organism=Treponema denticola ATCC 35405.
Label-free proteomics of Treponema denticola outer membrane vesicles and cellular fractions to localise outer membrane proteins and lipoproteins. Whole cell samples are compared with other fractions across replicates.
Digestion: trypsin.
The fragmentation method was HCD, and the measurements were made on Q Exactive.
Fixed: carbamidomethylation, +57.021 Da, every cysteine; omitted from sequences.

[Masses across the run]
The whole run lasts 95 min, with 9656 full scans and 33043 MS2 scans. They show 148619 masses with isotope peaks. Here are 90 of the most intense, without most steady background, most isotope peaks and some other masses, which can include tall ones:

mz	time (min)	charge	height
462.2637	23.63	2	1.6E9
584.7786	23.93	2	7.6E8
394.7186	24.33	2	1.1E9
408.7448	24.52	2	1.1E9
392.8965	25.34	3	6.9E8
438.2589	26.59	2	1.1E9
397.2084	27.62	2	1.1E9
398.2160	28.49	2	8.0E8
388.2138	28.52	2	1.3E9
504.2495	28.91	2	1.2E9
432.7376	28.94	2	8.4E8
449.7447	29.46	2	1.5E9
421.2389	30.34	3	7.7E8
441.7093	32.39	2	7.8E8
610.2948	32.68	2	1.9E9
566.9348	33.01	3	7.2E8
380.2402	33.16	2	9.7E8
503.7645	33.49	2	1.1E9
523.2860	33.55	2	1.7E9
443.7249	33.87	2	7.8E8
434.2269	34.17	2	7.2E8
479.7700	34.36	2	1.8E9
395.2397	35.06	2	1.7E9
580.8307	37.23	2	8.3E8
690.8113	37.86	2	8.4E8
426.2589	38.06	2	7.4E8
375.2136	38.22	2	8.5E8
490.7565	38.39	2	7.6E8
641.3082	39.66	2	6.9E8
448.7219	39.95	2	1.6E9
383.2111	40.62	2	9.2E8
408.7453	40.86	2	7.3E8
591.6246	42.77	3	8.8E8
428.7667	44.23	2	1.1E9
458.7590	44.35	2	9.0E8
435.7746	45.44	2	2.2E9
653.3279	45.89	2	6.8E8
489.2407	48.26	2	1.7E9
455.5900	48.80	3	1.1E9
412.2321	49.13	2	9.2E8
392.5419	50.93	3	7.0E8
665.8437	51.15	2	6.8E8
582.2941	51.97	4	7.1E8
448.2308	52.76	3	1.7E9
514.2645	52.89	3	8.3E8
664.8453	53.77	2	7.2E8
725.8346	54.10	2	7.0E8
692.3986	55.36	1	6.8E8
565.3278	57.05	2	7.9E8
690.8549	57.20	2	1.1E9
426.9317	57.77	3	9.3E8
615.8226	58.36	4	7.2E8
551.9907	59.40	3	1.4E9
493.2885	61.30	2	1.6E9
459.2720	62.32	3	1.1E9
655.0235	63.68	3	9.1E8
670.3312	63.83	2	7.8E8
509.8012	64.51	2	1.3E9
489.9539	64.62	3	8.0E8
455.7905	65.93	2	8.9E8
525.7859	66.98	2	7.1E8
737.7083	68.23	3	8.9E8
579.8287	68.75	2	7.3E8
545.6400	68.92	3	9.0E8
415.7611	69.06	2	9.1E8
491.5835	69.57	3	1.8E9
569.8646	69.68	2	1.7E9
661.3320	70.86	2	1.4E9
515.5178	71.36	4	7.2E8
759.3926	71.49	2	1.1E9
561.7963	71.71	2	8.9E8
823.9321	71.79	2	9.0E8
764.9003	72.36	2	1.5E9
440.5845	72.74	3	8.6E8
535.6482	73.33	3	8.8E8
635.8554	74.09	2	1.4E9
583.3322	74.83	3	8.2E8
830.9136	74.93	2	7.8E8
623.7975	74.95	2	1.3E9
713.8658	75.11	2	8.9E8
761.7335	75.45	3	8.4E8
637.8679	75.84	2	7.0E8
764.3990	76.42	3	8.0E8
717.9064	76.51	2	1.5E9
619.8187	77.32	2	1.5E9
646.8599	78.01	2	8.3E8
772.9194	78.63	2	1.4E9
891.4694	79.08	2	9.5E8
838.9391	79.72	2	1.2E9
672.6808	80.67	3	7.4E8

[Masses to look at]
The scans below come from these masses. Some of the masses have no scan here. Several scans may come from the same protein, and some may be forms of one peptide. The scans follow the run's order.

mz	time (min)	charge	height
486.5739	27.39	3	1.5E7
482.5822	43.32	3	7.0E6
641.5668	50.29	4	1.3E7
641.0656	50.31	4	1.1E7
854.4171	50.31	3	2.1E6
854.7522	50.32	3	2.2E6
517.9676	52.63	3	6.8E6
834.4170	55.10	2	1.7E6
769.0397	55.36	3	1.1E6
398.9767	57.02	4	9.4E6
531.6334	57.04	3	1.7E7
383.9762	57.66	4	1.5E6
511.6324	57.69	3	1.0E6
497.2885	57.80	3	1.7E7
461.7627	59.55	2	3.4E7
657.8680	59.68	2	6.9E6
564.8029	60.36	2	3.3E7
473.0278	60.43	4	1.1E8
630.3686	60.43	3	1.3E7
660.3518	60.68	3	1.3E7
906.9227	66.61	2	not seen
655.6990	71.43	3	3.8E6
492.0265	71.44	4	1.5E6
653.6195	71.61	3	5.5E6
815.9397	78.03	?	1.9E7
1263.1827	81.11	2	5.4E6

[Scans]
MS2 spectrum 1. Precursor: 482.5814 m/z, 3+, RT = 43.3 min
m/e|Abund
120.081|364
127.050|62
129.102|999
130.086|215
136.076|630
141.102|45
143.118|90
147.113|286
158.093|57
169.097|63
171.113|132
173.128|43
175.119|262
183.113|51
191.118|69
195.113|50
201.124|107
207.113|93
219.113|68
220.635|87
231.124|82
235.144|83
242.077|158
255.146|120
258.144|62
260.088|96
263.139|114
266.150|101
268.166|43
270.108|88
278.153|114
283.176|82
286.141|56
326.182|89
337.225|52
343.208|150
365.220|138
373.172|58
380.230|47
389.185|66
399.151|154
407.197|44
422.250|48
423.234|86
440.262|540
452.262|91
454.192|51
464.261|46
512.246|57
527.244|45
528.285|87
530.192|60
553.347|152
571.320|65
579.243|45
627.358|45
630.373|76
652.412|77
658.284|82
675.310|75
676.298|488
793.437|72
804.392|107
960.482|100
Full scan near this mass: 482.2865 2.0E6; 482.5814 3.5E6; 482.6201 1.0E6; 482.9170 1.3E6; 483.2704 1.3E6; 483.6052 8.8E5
Peptide: LGSDLGVKPGDEMK, secure
What each peak is: 129.102 y1-H2O+, 676.298 y6+, 147.113 y1+, 130.086 y1-NH3+, 242.077 internal-GSD-H2O, 399.151 internal-PGDE, 171.113 b2+, 278.153 y2+, 804.392 y7+, 960.482 y9+, 260.088 internal-GSD, 143.118 a2+, 270.108 internal-PGD, 528.285 y10-H2O++, 283.176 internal-KPG, 658.284 y6-H2O+, 389.185 y3-H2O+, 258.144 b3+, 530.192 internal-PGDEM, 373.172 b4+, 286.141 internal-DLG, 579.243 y5+, 407.197 y3+

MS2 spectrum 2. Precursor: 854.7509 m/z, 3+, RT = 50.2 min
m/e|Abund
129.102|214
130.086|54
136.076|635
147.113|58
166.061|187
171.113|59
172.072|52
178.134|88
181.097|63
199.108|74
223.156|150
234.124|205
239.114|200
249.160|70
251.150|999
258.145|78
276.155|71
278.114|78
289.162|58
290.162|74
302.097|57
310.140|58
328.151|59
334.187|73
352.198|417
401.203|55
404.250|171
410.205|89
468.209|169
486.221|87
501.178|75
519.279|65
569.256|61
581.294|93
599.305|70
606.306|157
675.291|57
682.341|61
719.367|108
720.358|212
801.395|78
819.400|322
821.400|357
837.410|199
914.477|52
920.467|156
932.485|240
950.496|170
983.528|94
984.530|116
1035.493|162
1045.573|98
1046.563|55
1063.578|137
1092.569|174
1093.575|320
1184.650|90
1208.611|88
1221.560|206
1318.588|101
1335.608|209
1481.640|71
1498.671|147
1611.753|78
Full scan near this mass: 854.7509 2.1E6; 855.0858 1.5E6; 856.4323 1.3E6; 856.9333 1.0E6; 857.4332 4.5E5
Peptide: LHTPTEGTILYNGEDVTNSDKEK at M+1, secure
What each peak is: 251.150 b2+, 136.076 immonium Y, 352.198 b3+, 821.400 y7+, 819.400 b8-H2O+, 932.485 b9-H2O+, 129.102 y1-H2O+, 720.358 y6+, 1335.608 y12+, 1221.560 y11+, 239.114 internal-HT, 837.410 b8+, 404.250 y3+, 950.496 b9+, 1035.493 y9+, 606.306 y5+, 920.467 y8+, 223.156 a2+, 1498.671 y13+, 1063.578 b10+, 1318.588 y12-NH3+, 1045.573 b10-H2O+, 410.205 b8-H2O++, 486.221 internal-PTEGT, 1611.753 y14+, 278.114 internal-YN, 258.145 y2-H2O+, 199.108 internal-TP, 334.187 b3-H2O+, 1481.640 y13-NH3+, 276.155 y2+, 599.305 internal-PTEGTI, 519.279 y4+, 181.097 internal-TP-H2O, 328.151 internal-PTE, 171.113 internal-TP-CO, 310.140 internal-PTE-H2O, 147.113 y1+, 302.097 internal-GED, 401.203 internal-EGTI, 130.086 y1-NH3+, 172.072 internal-NG

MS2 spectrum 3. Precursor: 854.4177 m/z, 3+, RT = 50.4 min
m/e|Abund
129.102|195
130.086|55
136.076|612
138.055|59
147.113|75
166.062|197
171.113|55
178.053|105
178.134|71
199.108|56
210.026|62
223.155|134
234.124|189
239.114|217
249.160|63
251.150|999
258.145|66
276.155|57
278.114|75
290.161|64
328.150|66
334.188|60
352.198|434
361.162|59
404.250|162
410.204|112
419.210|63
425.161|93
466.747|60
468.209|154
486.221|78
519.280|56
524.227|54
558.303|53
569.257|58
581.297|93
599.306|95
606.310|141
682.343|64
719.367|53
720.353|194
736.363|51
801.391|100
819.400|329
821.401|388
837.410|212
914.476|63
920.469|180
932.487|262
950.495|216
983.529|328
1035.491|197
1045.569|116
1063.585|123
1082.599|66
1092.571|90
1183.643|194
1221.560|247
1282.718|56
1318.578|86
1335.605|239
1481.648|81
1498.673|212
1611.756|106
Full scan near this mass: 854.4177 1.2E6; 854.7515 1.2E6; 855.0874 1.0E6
Peptide: LHTPTEGTILYNGEDVTNSDKEK, secure
What each peak is: 251.150 b2+, 136.076 immonium Y, 352.198 b3+, 821.401 y7+, 819.400 b8-H2O+, 932.487 b9-H2O+, 1221.560 y11+, 1335.605 y12+, 239.114 internal-HT, 950.495 b9+, 837.410 b8+, 1498.673 y13+, 1035.491 y9+, 129.102 y1-H2O+, 720.353 y6+, 920.469 y8+, 404.250 y3+, 606.310 y5+, 223.155 a2+, 1063.585 b10+, 1045.569 b10-H2O+, 410.204 b8-H2O++, 1611.756 y14+, 599.306 internal-PTEGTI, 1318.578 y12-NH3+, 1481.648 y13-NH3+, 486.221 internal-PTEGT, 278.114 internal-YN, 147.113 y1+, 328.150 internal-PTE, 258.145 y2-H2O+, 419.210 b8++, 334.188 b3-H2O+, 466.747 b9-H2O++, 276.155 y2+, 199.108 internal-TP, 519.280 y4+, 130.086 y1-NH3+, 171.113 internal-TP-CO, 736.363 b7+

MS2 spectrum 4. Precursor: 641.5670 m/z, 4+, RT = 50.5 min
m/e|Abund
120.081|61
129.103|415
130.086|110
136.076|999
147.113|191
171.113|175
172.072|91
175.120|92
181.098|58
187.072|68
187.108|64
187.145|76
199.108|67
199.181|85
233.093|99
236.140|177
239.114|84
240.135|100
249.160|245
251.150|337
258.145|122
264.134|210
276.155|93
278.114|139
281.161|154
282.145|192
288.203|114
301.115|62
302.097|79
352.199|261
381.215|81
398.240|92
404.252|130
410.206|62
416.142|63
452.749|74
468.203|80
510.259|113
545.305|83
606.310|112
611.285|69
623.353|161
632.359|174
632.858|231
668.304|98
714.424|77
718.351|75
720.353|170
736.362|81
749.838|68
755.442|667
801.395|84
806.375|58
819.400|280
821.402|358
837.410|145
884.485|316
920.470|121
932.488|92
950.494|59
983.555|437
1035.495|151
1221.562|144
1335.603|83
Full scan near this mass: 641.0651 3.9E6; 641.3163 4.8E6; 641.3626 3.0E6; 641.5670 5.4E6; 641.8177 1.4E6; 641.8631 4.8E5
Peptide: LHTPTEGTILYNGEDVTNSDKEK at M+2, secure
What each peak is: 136.076 immonium Y, 129.103 y1-H2O+, 821.402 y7+, 251.150 b2+, 819.400 b8-H2O+, 352.199 b3+, 147.113 y1+, 171.113 internal-TP-CO, 720.353 y6+, 1035.495 y9+, 837.410 b8+, 1221.562 y11+, 278.114 internal-YN, 404.252 y3+, 258.145 y2-H2O+, 920.470 y8+, 606.310 y5+, 130.086 y1-NH3+, 668.304 y12++, 276.155 y2+, 932.488 b9-H2O+, 172.072 internal-NG, 239.114 internal-HT, 1335.603 y12+, 736.362 b7+, 302.097 internal-GED, 718.351 b7-H2O+, 611.285 y11++, 187.072 internal-EG, 749.838 y13++, 199.108 internal-TP, 416.142 internal-NGED, 410.206 b8-H2O++, 301.115 internal-NGE, 950.494 b9+, 806.375 y14++, 181.098 internal-TP-H2O

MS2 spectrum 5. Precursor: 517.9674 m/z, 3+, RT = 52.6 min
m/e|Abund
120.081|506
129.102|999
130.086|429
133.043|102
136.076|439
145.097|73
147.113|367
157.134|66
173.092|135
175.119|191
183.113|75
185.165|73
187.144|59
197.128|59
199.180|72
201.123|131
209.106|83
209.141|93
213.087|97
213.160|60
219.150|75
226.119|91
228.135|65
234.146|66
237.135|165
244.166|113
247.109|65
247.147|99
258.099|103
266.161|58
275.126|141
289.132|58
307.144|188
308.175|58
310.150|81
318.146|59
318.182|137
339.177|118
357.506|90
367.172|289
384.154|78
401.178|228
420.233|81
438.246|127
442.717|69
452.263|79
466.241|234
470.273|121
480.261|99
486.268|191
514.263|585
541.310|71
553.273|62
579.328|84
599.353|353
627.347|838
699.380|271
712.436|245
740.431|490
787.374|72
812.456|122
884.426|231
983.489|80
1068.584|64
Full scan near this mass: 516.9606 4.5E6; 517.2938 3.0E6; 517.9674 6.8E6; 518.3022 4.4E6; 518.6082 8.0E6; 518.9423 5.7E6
Peptide: DREIILLGTAHVSK, secure
What each peak is: 129.102 y1-H2O+, 627.347 b5+, 514.263 b4+, 740.431 b6+, 130.086 y1-NH3+, 147.113 y1+, 599.353 a5+, 367.172 internal-GTAH, 699.380 y7+, 712.436 a6+, 401.178 b3+, 486.268 a4+, 470.273 y4+, 310.150 internal-TAH, 452.263 y4-H2O+, 384.154 b3-NH3+, 541.310 y5+, 234.146 y2+, 308.175 internal-AHV

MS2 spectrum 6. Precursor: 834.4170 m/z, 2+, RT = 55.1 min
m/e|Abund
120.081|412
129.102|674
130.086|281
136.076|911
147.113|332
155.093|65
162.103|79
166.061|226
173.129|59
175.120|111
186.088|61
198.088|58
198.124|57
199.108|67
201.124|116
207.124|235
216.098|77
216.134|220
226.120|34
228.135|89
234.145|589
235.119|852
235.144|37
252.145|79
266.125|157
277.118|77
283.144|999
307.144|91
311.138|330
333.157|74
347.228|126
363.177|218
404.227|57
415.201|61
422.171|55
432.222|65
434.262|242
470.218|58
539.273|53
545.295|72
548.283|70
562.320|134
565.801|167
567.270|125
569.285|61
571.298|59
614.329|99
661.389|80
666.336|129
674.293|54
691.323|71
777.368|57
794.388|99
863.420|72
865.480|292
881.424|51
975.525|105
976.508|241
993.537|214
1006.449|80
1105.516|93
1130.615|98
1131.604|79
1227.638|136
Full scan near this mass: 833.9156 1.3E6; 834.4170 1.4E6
Peptide: YFEPHQGFVQSLSK at M+1, secure
What each peak is: 283.144 a2+, 136.076 immonium Y, 235.119 internal-PH, 129.102 y1-H2O+, 234.145 y2+, 120.081 immonium F, 147.113 y1+, 311.138 b2+, 865.480 y8+, 130.086 y1-NH3+, 434.262 y4+, 976.508 y9-NH3+, 207.124 internal-PH-CO, 216.134 y2-H2O+, 363.177 internal-PHQ, 993.537 y9+, 565.801 y10++, 266.125 internal-HQ, 1227.638 y11+, 562.320 y5+, 666.336 internal-PHQGFV, 347.228 y3+, 567.270 internal-PHQGF, 201.124 internal-SL, 975.525 y9-H2O+, 614.329 y11++, 1105.516 b9+, 228.135 internal-VQ, 661.389 y6+, 1006.449 b8+, 216.098 internal-QS, 277.118 internal-FE, 333.157 internal-QGF, 545.295 y5-NH3+, 432.222 internal-QGFV, 186.088 internal-QG, 173.129 internal-SL-CO, 198.088 internal-QS-H2O, 470.218 internal-HQGF, 422.171 b3-H2O+, 674.293 b5+

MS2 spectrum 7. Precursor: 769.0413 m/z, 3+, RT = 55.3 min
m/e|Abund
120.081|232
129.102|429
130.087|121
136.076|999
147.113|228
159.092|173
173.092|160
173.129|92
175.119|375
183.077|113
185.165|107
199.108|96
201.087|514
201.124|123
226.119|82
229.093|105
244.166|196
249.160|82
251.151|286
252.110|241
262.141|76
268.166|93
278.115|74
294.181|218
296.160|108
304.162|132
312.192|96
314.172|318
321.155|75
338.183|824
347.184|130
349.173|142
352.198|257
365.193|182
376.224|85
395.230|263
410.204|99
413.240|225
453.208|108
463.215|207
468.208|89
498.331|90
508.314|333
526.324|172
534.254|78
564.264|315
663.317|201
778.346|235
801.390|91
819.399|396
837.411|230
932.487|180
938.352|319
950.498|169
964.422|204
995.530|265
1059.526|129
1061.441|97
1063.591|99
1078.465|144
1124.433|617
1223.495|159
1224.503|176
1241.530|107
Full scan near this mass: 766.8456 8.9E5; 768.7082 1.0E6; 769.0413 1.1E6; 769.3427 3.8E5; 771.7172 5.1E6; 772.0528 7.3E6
Peptide: LHTPTEGTILYNGEDVTNSDK at M+1, secure
What each peak is: 136.076 immonium Y, 129.102 y1-H2O+, 819.399 b8-H2O+, 564.264 y5+, 251.151 b2+, 352.198 b3+, 837.411 b8+, 147.113 y1+, 463.215 y4+, 964.422 y9+, 932.487 b9-H2O+, 1224.503 y11-NH3+, 950.498 b9+, 1078.465 y10+, 349.173 y3+, 130.087 y1-NH3+, 1241.530 y11+, 410.204 b8-H2O++, 1061.441 y10-NH3+, 262.141 y2+

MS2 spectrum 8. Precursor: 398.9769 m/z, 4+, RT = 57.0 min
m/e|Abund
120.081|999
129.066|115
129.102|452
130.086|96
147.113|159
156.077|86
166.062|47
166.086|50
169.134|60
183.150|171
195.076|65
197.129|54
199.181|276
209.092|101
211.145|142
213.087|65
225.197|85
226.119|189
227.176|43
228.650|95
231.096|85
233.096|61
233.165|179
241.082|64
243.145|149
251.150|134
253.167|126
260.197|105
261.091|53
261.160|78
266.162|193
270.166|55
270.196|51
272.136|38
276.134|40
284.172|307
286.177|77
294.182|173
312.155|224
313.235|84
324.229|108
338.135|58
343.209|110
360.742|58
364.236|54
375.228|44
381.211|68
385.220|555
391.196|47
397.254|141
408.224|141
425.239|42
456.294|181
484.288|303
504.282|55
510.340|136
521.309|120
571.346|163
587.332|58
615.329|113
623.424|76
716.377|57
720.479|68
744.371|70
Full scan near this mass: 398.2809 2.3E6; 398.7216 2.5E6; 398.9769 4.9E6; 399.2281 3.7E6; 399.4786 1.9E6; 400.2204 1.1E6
Peptide: IRDVMEEPLLIHK, secure
What each peak is: 385.220 b3+, 129.102 y1-H2O+, 284.172 y2+, 484.288 b4+, 266.162 y2-H2O+, 456.294 a4+, 147.113 y1+, 397.254 y3+, 510.340 y4+, 253.167 b2-NH3+, 615.329 b5+, 324.229 internal-PLL, 130.086 y1-NH3+, 623.424 y5+, 744.371 b6+, 720.479 y6+, 360.742 y6++, 587.332 a5+, 716.377 a6+, 364.236 internal-LIH, 270.196 b2+

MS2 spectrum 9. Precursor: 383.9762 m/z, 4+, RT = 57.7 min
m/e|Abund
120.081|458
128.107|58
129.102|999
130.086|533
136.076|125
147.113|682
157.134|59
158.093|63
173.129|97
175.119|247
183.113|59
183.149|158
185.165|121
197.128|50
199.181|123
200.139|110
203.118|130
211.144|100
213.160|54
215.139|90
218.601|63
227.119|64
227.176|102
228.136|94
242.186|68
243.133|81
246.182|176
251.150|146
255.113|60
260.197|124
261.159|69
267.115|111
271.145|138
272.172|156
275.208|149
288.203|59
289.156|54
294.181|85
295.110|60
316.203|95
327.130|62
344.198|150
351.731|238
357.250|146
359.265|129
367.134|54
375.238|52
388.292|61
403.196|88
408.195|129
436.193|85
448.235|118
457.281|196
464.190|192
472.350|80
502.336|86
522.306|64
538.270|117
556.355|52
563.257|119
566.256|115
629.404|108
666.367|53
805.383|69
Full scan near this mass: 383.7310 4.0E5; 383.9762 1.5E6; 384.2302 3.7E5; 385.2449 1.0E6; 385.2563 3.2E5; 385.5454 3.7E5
Peptide: PNDHVLELINIKK, secure
What each peak is: 129.102 y1-H2O+, 147.113 y1+, 130.086 y1-NH3+, 464.190 b4+, 275.208 y2+, 563.257 b5+, 403.196 b7++, 502.336 y4+, 436.193 a4+, 805.383 b7+, 327.130 b3+, 388.292 y3+, 367.134 internal-NDH

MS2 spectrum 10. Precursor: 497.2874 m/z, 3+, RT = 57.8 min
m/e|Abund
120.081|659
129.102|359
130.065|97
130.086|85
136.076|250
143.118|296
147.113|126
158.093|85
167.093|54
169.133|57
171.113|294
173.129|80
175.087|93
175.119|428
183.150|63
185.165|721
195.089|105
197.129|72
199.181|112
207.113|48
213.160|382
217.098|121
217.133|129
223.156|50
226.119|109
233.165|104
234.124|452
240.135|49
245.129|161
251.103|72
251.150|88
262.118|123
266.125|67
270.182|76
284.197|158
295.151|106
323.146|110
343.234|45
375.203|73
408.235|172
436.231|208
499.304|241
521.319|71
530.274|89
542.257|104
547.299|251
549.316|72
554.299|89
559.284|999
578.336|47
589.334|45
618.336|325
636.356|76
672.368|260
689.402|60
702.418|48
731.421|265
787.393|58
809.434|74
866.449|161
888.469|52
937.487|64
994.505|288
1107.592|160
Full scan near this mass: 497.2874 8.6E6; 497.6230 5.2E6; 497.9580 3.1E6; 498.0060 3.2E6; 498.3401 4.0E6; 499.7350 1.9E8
Peptide: IVAVLGAGHLPGTER, secure
What each peak is: 559.284 y5+, 185.165 a2+, 175.119 y1+, 213.160 b2+, 994.505 y10+, 672.368 y6+, 866.449 y8+, 1107.592 y11+, 284.197 b3+, 323.146 internal-GAGH, 542.257 y5-NH3+, 554.299 y11++, 158.093 y1-NH3+, 270.182 internal-VAV, 809.434 y7+, 266.125 internal-AGH, 937.487 y9+
Probable second peptide in the scan: NFIAPQFR/2 at m/z 496.77, with 262.118 b2+, 375.203 b3+, 547.299 y4+, 618.336 y5+, 731.421 y6+

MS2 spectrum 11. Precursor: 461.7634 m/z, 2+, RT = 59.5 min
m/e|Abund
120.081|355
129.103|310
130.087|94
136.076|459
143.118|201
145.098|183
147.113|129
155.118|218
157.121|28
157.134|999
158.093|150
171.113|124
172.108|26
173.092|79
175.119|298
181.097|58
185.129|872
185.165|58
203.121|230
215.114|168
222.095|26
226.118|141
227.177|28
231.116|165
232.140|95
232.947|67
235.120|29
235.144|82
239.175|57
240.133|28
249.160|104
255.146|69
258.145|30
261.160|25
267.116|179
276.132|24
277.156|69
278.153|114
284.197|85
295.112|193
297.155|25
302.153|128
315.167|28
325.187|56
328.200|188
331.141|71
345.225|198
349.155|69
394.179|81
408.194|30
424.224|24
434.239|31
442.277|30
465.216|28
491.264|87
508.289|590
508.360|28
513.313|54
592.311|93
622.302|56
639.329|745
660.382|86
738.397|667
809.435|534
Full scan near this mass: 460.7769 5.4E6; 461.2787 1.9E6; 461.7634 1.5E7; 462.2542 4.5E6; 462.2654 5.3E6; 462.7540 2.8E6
Peptide: IAVMYLGR, secure
What each peak is: 157.134 a2+, 185.129 b2+, 639.329 y5+, 738.397 y6+, 508.289 y4+, 809.435 y7+, 136.076 immonium Y, 175.119 y1+, 203.121 internal-VM-CO, 143.118 internal-AV-CO, 345.225 y3+, 295.112 internal-MY, 328.200 y3-NH3+, 267.116 internal-MY-CO, 215.114 y2-NH3+, 231.116 internal-VM, 158.093 y1-NH3+, 302.153 internal-AVM, 171.113 internal-AV, 249.160 internal-YL-CO, 232.140 y2+, 491.264 y4-NH3+, 284.197 b3+, 394.179 internal-VMY, 277.156 internal-YL, 622.302 y5-NH3+, 408.194 internal-MYL, 465.216 internal-AVMY

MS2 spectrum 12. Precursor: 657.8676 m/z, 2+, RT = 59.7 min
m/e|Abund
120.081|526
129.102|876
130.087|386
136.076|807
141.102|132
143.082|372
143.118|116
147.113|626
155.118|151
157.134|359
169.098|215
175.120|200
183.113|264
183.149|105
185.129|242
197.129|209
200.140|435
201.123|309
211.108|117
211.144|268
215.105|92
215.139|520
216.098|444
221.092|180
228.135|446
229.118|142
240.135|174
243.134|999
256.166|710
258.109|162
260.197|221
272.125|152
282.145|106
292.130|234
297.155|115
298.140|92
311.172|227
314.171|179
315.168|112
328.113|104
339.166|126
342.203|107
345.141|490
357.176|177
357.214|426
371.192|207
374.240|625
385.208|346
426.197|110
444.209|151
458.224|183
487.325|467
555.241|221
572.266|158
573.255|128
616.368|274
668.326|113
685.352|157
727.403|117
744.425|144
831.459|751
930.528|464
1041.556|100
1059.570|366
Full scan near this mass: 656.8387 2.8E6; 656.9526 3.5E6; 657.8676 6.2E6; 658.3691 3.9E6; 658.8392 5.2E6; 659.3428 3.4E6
Peptide: AAIEVSQELNIK, secure
What each peak is: 129.102 y1-H2O+, 831.459 y7+, 256.166 b3+, 147.113 y1+, 374.240 y3+, 345.141 internal-SQE, 487.325 y4+, 930.528 y8+, 357.214 y3-NH3+, 130.087 y1-NH3+, 143.082 b2+, 1059.570 y9+, 385.208 b4+, 616.368 y5+, 260.197 y2+, 371.192 internal-QEL, 458.224 internal-SQEL, 314.171 internal-AIE, 357.176 internal-ELN, 444.209 internal-EVSQ, 744.425 y6+, 339.166 internal-ELN-H2O, 727.403 y6-NH3+, 297.155 internal-VSQ-H2O, 315.168 internal-VSQ, 342.203 internal-IEV, 1041.556 y9-H2O+

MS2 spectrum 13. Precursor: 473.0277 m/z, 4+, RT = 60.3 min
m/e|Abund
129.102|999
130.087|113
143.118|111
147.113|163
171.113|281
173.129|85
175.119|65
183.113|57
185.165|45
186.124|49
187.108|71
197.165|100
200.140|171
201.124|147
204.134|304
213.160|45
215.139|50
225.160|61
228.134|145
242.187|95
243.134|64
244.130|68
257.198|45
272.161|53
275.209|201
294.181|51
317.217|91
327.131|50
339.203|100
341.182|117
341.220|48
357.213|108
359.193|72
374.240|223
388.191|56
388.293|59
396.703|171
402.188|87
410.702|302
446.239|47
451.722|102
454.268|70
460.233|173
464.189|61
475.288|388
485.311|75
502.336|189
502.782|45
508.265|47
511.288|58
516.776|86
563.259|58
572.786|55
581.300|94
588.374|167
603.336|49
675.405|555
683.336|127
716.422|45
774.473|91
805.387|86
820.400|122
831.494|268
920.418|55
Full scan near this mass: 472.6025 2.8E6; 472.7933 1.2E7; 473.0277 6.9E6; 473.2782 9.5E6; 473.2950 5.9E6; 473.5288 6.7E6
Against scan 9, this peptide measures about 356.21 Da heavier. The peaks in common include scan 9's y1+, y2+, y3+ and y4+. Moved by the same mass, divided by the ion's charge: that scan's b3+ to 683.336 (b6+ here), b4+ to 820.400 (b7+ here), b7++ to 581.300 (b10++ here).
Peptide: KIDPNDHVLELINIKK, secure
What each peak is: 129.102 y1-H2O+, 410.702 b7++, 275.209 y2+, 502.336 y4+, 460.233 b8++, 147.113 y1+, 683.336 b6+, 820.400 b7+, 130.087 y1-NH3+, 357.213 b3+, 451.722 b8-NH3++, 339.203 b3-H2O+, 242.187 b2+, 581.300 b10++, 402.188 b7-NH3++, 516.776 b9++, 485.311 y4-NH3+, 454.268 b4+, 464.189 internal-PNDH, 225.160 b2-NH3+, 388.293 y3+, 563.259 internal-PNDHV, 572.786 b10-NH3++, 327.131 internal-DPN, 341.220 internal-LIN, 508.265 b9-NH3++, 257.198 y2-H2O+

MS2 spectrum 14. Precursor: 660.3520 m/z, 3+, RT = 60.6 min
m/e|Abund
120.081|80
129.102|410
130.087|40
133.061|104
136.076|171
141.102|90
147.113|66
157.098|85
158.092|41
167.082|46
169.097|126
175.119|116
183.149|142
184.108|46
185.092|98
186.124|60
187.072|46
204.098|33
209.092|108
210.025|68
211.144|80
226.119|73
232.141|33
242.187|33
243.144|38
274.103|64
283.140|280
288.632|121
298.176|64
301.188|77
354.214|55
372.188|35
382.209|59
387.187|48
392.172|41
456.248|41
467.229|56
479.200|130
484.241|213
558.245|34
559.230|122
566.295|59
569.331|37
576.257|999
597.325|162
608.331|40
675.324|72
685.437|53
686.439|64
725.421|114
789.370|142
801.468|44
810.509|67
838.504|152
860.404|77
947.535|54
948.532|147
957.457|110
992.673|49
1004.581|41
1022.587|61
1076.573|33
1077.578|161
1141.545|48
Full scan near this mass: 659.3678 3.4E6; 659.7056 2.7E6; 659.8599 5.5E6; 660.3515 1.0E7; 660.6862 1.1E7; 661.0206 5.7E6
Peptide: KLPISGEIPSPANVPSGCR, secure
What each peak is: 576.257 y5+, 283.140 internal-PAN, 484.241 internal-PISGE, 597.325 internal-PISGEI, 838.504 b8+, 789.370 y7+, 479.200 y4+, 559.230 y5-NH3+, 288.632 y5++, 175.119 y1+, 725.421 b7+, 957.457 y9+, 860.404 y8+, 675.324 y6+, 810.509 a8+, 298.176 internal-PIS, 274.103 internal-SGE, 1022.587 b10+, 566.295 internal-PSPANV, 382.209 internal-PANV, 467.229 internal-PSPAN, 1141.545 y11+, 387.187 internal-ISGE, 1004.581 b10-H2O+, 158.092 y1-NH3+, 392.172 y3+, 558.245 y5-H2O+, 242.187 b2+

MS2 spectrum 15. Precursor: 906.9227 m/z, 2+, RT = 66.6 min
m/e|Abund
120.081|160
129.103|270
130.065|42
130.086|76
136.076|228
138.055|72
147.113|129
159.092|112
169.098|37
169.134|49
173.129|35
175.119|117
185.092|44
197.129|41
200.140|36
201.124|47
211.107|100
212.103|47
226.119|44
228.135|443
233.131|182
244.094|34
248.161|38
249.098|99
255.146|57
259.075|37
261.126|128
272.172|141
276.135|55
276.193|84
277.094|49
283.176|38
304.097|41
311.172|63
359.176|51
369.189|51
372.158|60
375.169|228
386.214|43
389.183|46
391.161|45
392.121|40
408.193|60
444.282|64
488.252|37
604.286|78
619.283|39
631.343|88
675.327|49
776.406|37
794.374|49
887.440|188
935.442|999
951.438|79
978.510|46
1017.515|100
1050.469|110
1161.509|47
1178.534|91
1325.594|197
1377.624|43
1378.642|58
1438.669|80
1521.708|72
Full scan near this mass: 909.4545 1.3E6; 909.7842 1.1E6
Peptide: VQM[Oxidation]IFQDPYASMNPR, secure
What each peak is: 935.442 y8+, 228.135 b2+, 136.076 immonium Y, 375.169 b3+, 1325.594 y11+, 233.131 internal-M[Oxidation]I-CO, 120.081 immonium F, 272.172 y2+, 261.126 internal-M[Oxidation]I, 175.119 y1+, 1050.469 y9+, 211.107 b2-NH3+, 1178.534 y10+, 1438.669 y12+, 604.286 y5+, 1521.708 y13-CH4SO+, 311.172 b3-CH4SO+, 408.193 internal-M[Oxidation]IF, 255.146 y2-NH3+, 276.135 internal-FQ, 369.189 y3-NH3+, 675.327 y6+, 212.103 internal-NP, 1161.509 y10-NH3+, 389.183 internal-QM[Oxidation]I, 391.161 internal-FQD, 386.214 y3+, 488.252 b4+, 200.140 a2+, 244.094 internal-QD

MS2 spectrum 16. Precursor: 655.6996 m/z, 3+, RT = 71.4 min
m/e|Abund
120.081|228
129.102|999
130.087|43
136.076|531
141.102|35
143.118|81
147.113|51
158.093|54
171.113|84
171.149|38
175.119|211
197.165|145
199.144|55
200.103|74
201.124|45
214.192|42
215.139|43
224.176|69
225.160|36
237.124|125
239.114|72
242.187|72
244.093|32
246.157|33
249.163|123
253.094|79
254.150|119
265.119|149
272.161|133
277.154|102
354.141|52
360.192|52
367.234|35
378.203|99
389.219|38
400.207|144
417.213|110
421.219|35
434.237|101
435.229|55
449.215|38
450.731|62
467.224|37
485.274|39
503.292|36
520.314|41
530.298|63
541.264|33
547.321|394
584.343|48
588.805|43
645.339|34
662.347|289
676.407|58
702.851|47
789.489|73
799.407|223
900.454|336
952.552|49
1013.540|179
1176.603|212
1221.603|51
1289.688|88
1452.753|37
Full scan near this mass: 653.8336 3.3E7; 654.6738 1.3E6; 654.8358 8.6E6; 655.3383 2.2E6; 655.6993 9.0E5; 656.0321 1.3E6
Peptide: KLGLTYLYITHDLSTAR, secure
What each peak is: 136.076 immonium Y, 547.321 y5+, 900.454 y8+, 662.347 y6+, 799.407 y7+, 1176.603 y10+, 175.119 y1+, 1013.540 y9+, 265.119 internal-TY, 400.207 y7++, 272.161 internal-GLT, 237.124 internal-TY-CO, 249.163 internal-YL-CO, 254.150 internal-GLT-H2O, 417.213 y4-NH3+, 277.154 internal-YL, 434.237 y4+, 378.203 internal-LTY, 1289.688 y11+, 171.113 internal-LG, 143.118 internal-LG-CO, 253.094 internal-HD, 789.489 b7+, 242.187 b2+, 239.114 internal-TH, 224.176 b2-H2O+, 530.298 y5-NH3+, 450.731 y8++, 676.407 b6+, 158.093 y1-NH3+, 354.141 internal-THD, 360.192 internal-LTY-H2O, 952.552 b8+, 201.124 internal-LS, 588.805 y10++, 215.139 internal-LT, 214.192 a2+, 467.224 internal-ITHD, 1452.753 y12+, 225.160 b2-NH3+, 141.102 b3-H2O++, 246.157 y2+, 541.264 internal-TYLY

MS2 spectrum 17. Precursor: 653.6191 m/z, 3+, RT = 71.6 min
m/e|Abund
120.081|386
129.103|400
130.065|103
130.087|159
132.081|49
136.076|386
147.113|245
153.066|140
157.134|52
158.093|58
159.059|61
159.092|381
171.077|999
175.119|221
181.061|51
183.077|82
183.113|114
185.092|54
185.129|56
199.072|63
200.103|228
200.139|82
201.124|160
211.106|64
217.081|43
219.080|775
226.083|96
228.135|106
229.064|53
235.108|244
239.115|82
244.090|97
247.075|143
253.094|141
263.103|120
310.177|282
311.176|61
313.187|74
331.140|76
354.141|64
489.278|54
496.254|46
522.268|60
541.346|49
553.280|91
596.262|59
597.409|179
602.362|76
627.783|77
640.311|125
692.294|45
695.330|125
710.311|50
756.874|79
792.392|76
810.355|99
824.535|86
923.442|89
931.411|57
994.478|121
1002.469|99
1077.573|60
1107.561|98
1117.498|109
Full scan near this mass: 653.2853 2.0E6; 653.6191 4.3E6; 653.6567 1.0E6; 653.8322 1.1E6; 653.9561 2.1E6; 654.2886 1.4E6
Peptide: DMENLTHDAGSFSGWYK at M+1, secure
What each peak is: 219.080 a2+, 129.103 y1-H2O+, 120.081 immonium F, 136.076 immonium Y, 159.092 immonium W, 310.177 y2+, 147.113 y1+, 130.087 y1-NH3+, 247.075 b2+, 640.311 y5+, 1117.498 y10+, 1002.469 y9+, 553.280 y4+, 627.783 y11++, 331.140 internal-SGW, 354.141 internal-THD, 229.064 b2-H2O+, 496.254 y3+

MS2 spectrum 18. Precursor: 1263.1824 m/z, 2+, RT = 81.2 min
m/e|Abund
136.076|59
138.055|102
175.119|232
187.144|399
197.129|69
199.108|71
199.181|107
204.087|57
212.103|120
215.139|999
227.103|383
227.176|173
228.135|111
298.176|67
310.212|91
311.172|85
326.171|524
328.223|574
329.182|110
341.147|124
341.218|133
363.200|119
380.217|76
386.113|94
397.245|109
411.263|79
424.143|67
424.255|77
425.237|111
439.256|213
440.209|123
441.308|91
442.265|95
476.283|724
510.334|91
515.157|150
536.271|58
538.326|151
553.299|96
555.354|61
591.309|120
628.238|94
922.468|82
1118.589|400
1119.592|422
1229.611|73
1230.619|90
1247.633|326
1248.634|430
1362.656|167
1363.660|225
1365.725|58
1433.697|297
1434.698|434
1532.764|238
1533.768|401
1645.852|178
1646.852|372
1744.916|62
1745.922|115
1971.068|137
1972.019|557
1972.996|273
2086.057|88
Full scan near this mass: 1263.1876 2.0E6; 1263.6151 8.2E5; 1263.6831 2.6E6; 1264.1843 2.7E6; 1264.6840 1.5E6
Peptide: TLILNPEVIVADEPVSMIDLSTR, secure
What each peak is: 215.139 b2+, 476.283 y4+, 328.223 b3+, 326.171 internal-PEV, 1434.698 y13+ iso1, 1248.634 y11+ iso1, 1119.592 y10+ iso1, 1533.768 y14+ iso1, 1118.589 y10+, 187.144 a2+, 227.103 internal-PE, 1247.633 y11+, 1433.697 y13+, 1532.764 y14+, 175.119 y1+, 1363.660 y12+ iso1, 439.256 internal-PEVI, 1645.852 y15+, 227.176 internal-LI, 1362.656 y12+, 538.326 b5-NH3+, 341.218 internal-ILN, 341.147 internal-NPE, 591.309 y5+, 212.103 internal-NP, 363.200 y3+, 1745.922 y16+ iso1, 228.135 internal-LN, 199.181 internal-LI-CO, 310.212 b3-H2O+, 441.308 b4+, 1230.619 y11-H2O+ iso1, 922.468 y8+, 1229.611 y11-H2O+, 199.108 internal-PE-CO, 197.129 b2-H2O+, 1744.916 y16+, 555.354 b5+

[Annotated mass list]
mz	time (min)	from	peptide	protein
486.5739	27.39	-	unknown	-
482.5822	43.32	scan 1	LGSDLGVKPGDEMK	TraB family protein (Q73RQ9)
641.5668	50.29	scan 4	LHTPTEGTILYNGEDVTNSDKEK at M+2	Oligopeptide/dipeptide ABC transporter, ATP-binding protein (Q73NS6)
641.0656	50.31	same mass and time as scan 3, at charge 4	LHTPTEGTILYNGEDVTNSDKEK	Oligopeptide/dipeptide ABC transporter, ATP-binding protein (Q73NS6)
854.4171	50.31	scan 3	LHTPTEGTILYNGEDVTNSDKEK	Oligopeptide/dipeptide ABC transporter, ATP-binding protein (Q73NS6)
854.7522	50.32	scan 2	LHTPTEGTILYNGEDVTNSDKEK at M+1	Oligopeptide/dipeptide ABC transporter, ATP-binding protein (Q73NS6)
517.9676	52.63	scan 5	DREIILLGTAHVSK	TraB family protein (Q73RQ9)
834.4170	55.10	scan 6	YFEPHQGFVQSLSK at M+1	Oligopeptide/dipeptide ABC transporter, ATP-binding protein (Q73NS6)
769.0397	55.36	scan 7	LHTPTEGTILYNGEDVTNSDK at M+1	Oligopeptide/dipeptide ABC transporter, ATP-binding protein (Q73NS6)
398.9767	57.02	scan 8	IRDVMEEPLLIHK	Oligopeptide/dipeptide ABC transporter, ATP-binding protein (Q73NS6)
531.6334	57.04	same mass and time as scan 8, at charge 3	IRDVMEEPLLIHK	Oligopeptide/dipeptide ABC transporter, ATP-binding protein (Q73NS6)
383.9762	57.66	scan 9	PNDHVLELINIKK	Oligopeptide/dipeptide ABC transporter, ATP-binding protein (Q73NS6)
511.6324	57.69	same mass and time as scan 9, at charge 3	PNDHVLELINIKK	Oligopeptide/dipeptide ABC transporter, ATP-binding protein (Q73NS6)
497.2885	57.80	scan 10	IVAVLGAGHLPGTER	TraB family protein (Q73RQ9)
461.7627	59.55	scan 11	IAVMYLGR	Oligopeptide/dipeptide ABC transporter, ATP-binding protein (Q73NS6)
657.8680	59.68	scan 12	AAIEVSQELNIK	TraB family protein (Q73RQ9)
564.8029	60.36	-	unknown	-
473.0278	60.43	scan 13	KIDPNDHVLELINIKK	Oligopeptide/dipeptide ABC transporter, ATP-binding protein (Q73NS6)
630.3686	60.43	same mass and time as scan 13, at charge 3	KIDPNDHVLELINIKK	Oligopeptide/dipeptide ABC transporter, ATP-binding protein (Q73NS6)
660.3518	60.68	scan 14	KLPISGEIPSPANVPSGCR	Oligopeptide/dipeptide ABC transporter, ATP-binding protein (Q73NS6)
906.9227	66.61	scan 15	VQM[Oxidation]IFQDPYASMNPR	Oligopeptide/dipeptide ABC transporter, ATP-binding protein (Q73NS6)
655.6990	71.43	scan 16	KLGLTYLYITHDLSTAR	Oligopeptide/dipeptide ABC transporter, ATP-binding protein (Q73NS6)
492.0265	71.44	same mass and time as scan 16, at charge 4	KLGLTYLYITHDLSTAR	Oligopeptide/dipeptide ABC transporter, ATP-binding protein (Q73NS6)
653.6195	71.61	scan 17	DMENLTHDAGSFSGWYK at M+1	TraB family protein (Q73RQ9)
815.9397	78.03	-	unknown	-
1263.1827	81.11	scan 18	TLILNPEVIVADEPVSMIDLSTR	Oligopeptide/dipeptide ABC transporter, ATP-binding protein (Q73NS6)

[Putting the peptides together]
- Scans 1, 5, 10, 12 and 17: 5 peptides of TraB family protein (TDE_0026, Q73RQ9). These scans cover residues 16-29, 95-120, 213-227 and 346-362 of its 396 residues.
- Scans 2, 3, 4, 6, 7, 8, 9, 11, 13, 14, 15, 16 and 18: 11 peptides of Oligopeptide/dipeptide ABC transporter, ATP-binding protein (TDE_1076, Q73NS6). These scans cover residues 7-36, 78-100, 108-122, 125-137, 185-207, 220-236, 242-249 and 288-306 of its 346 residues.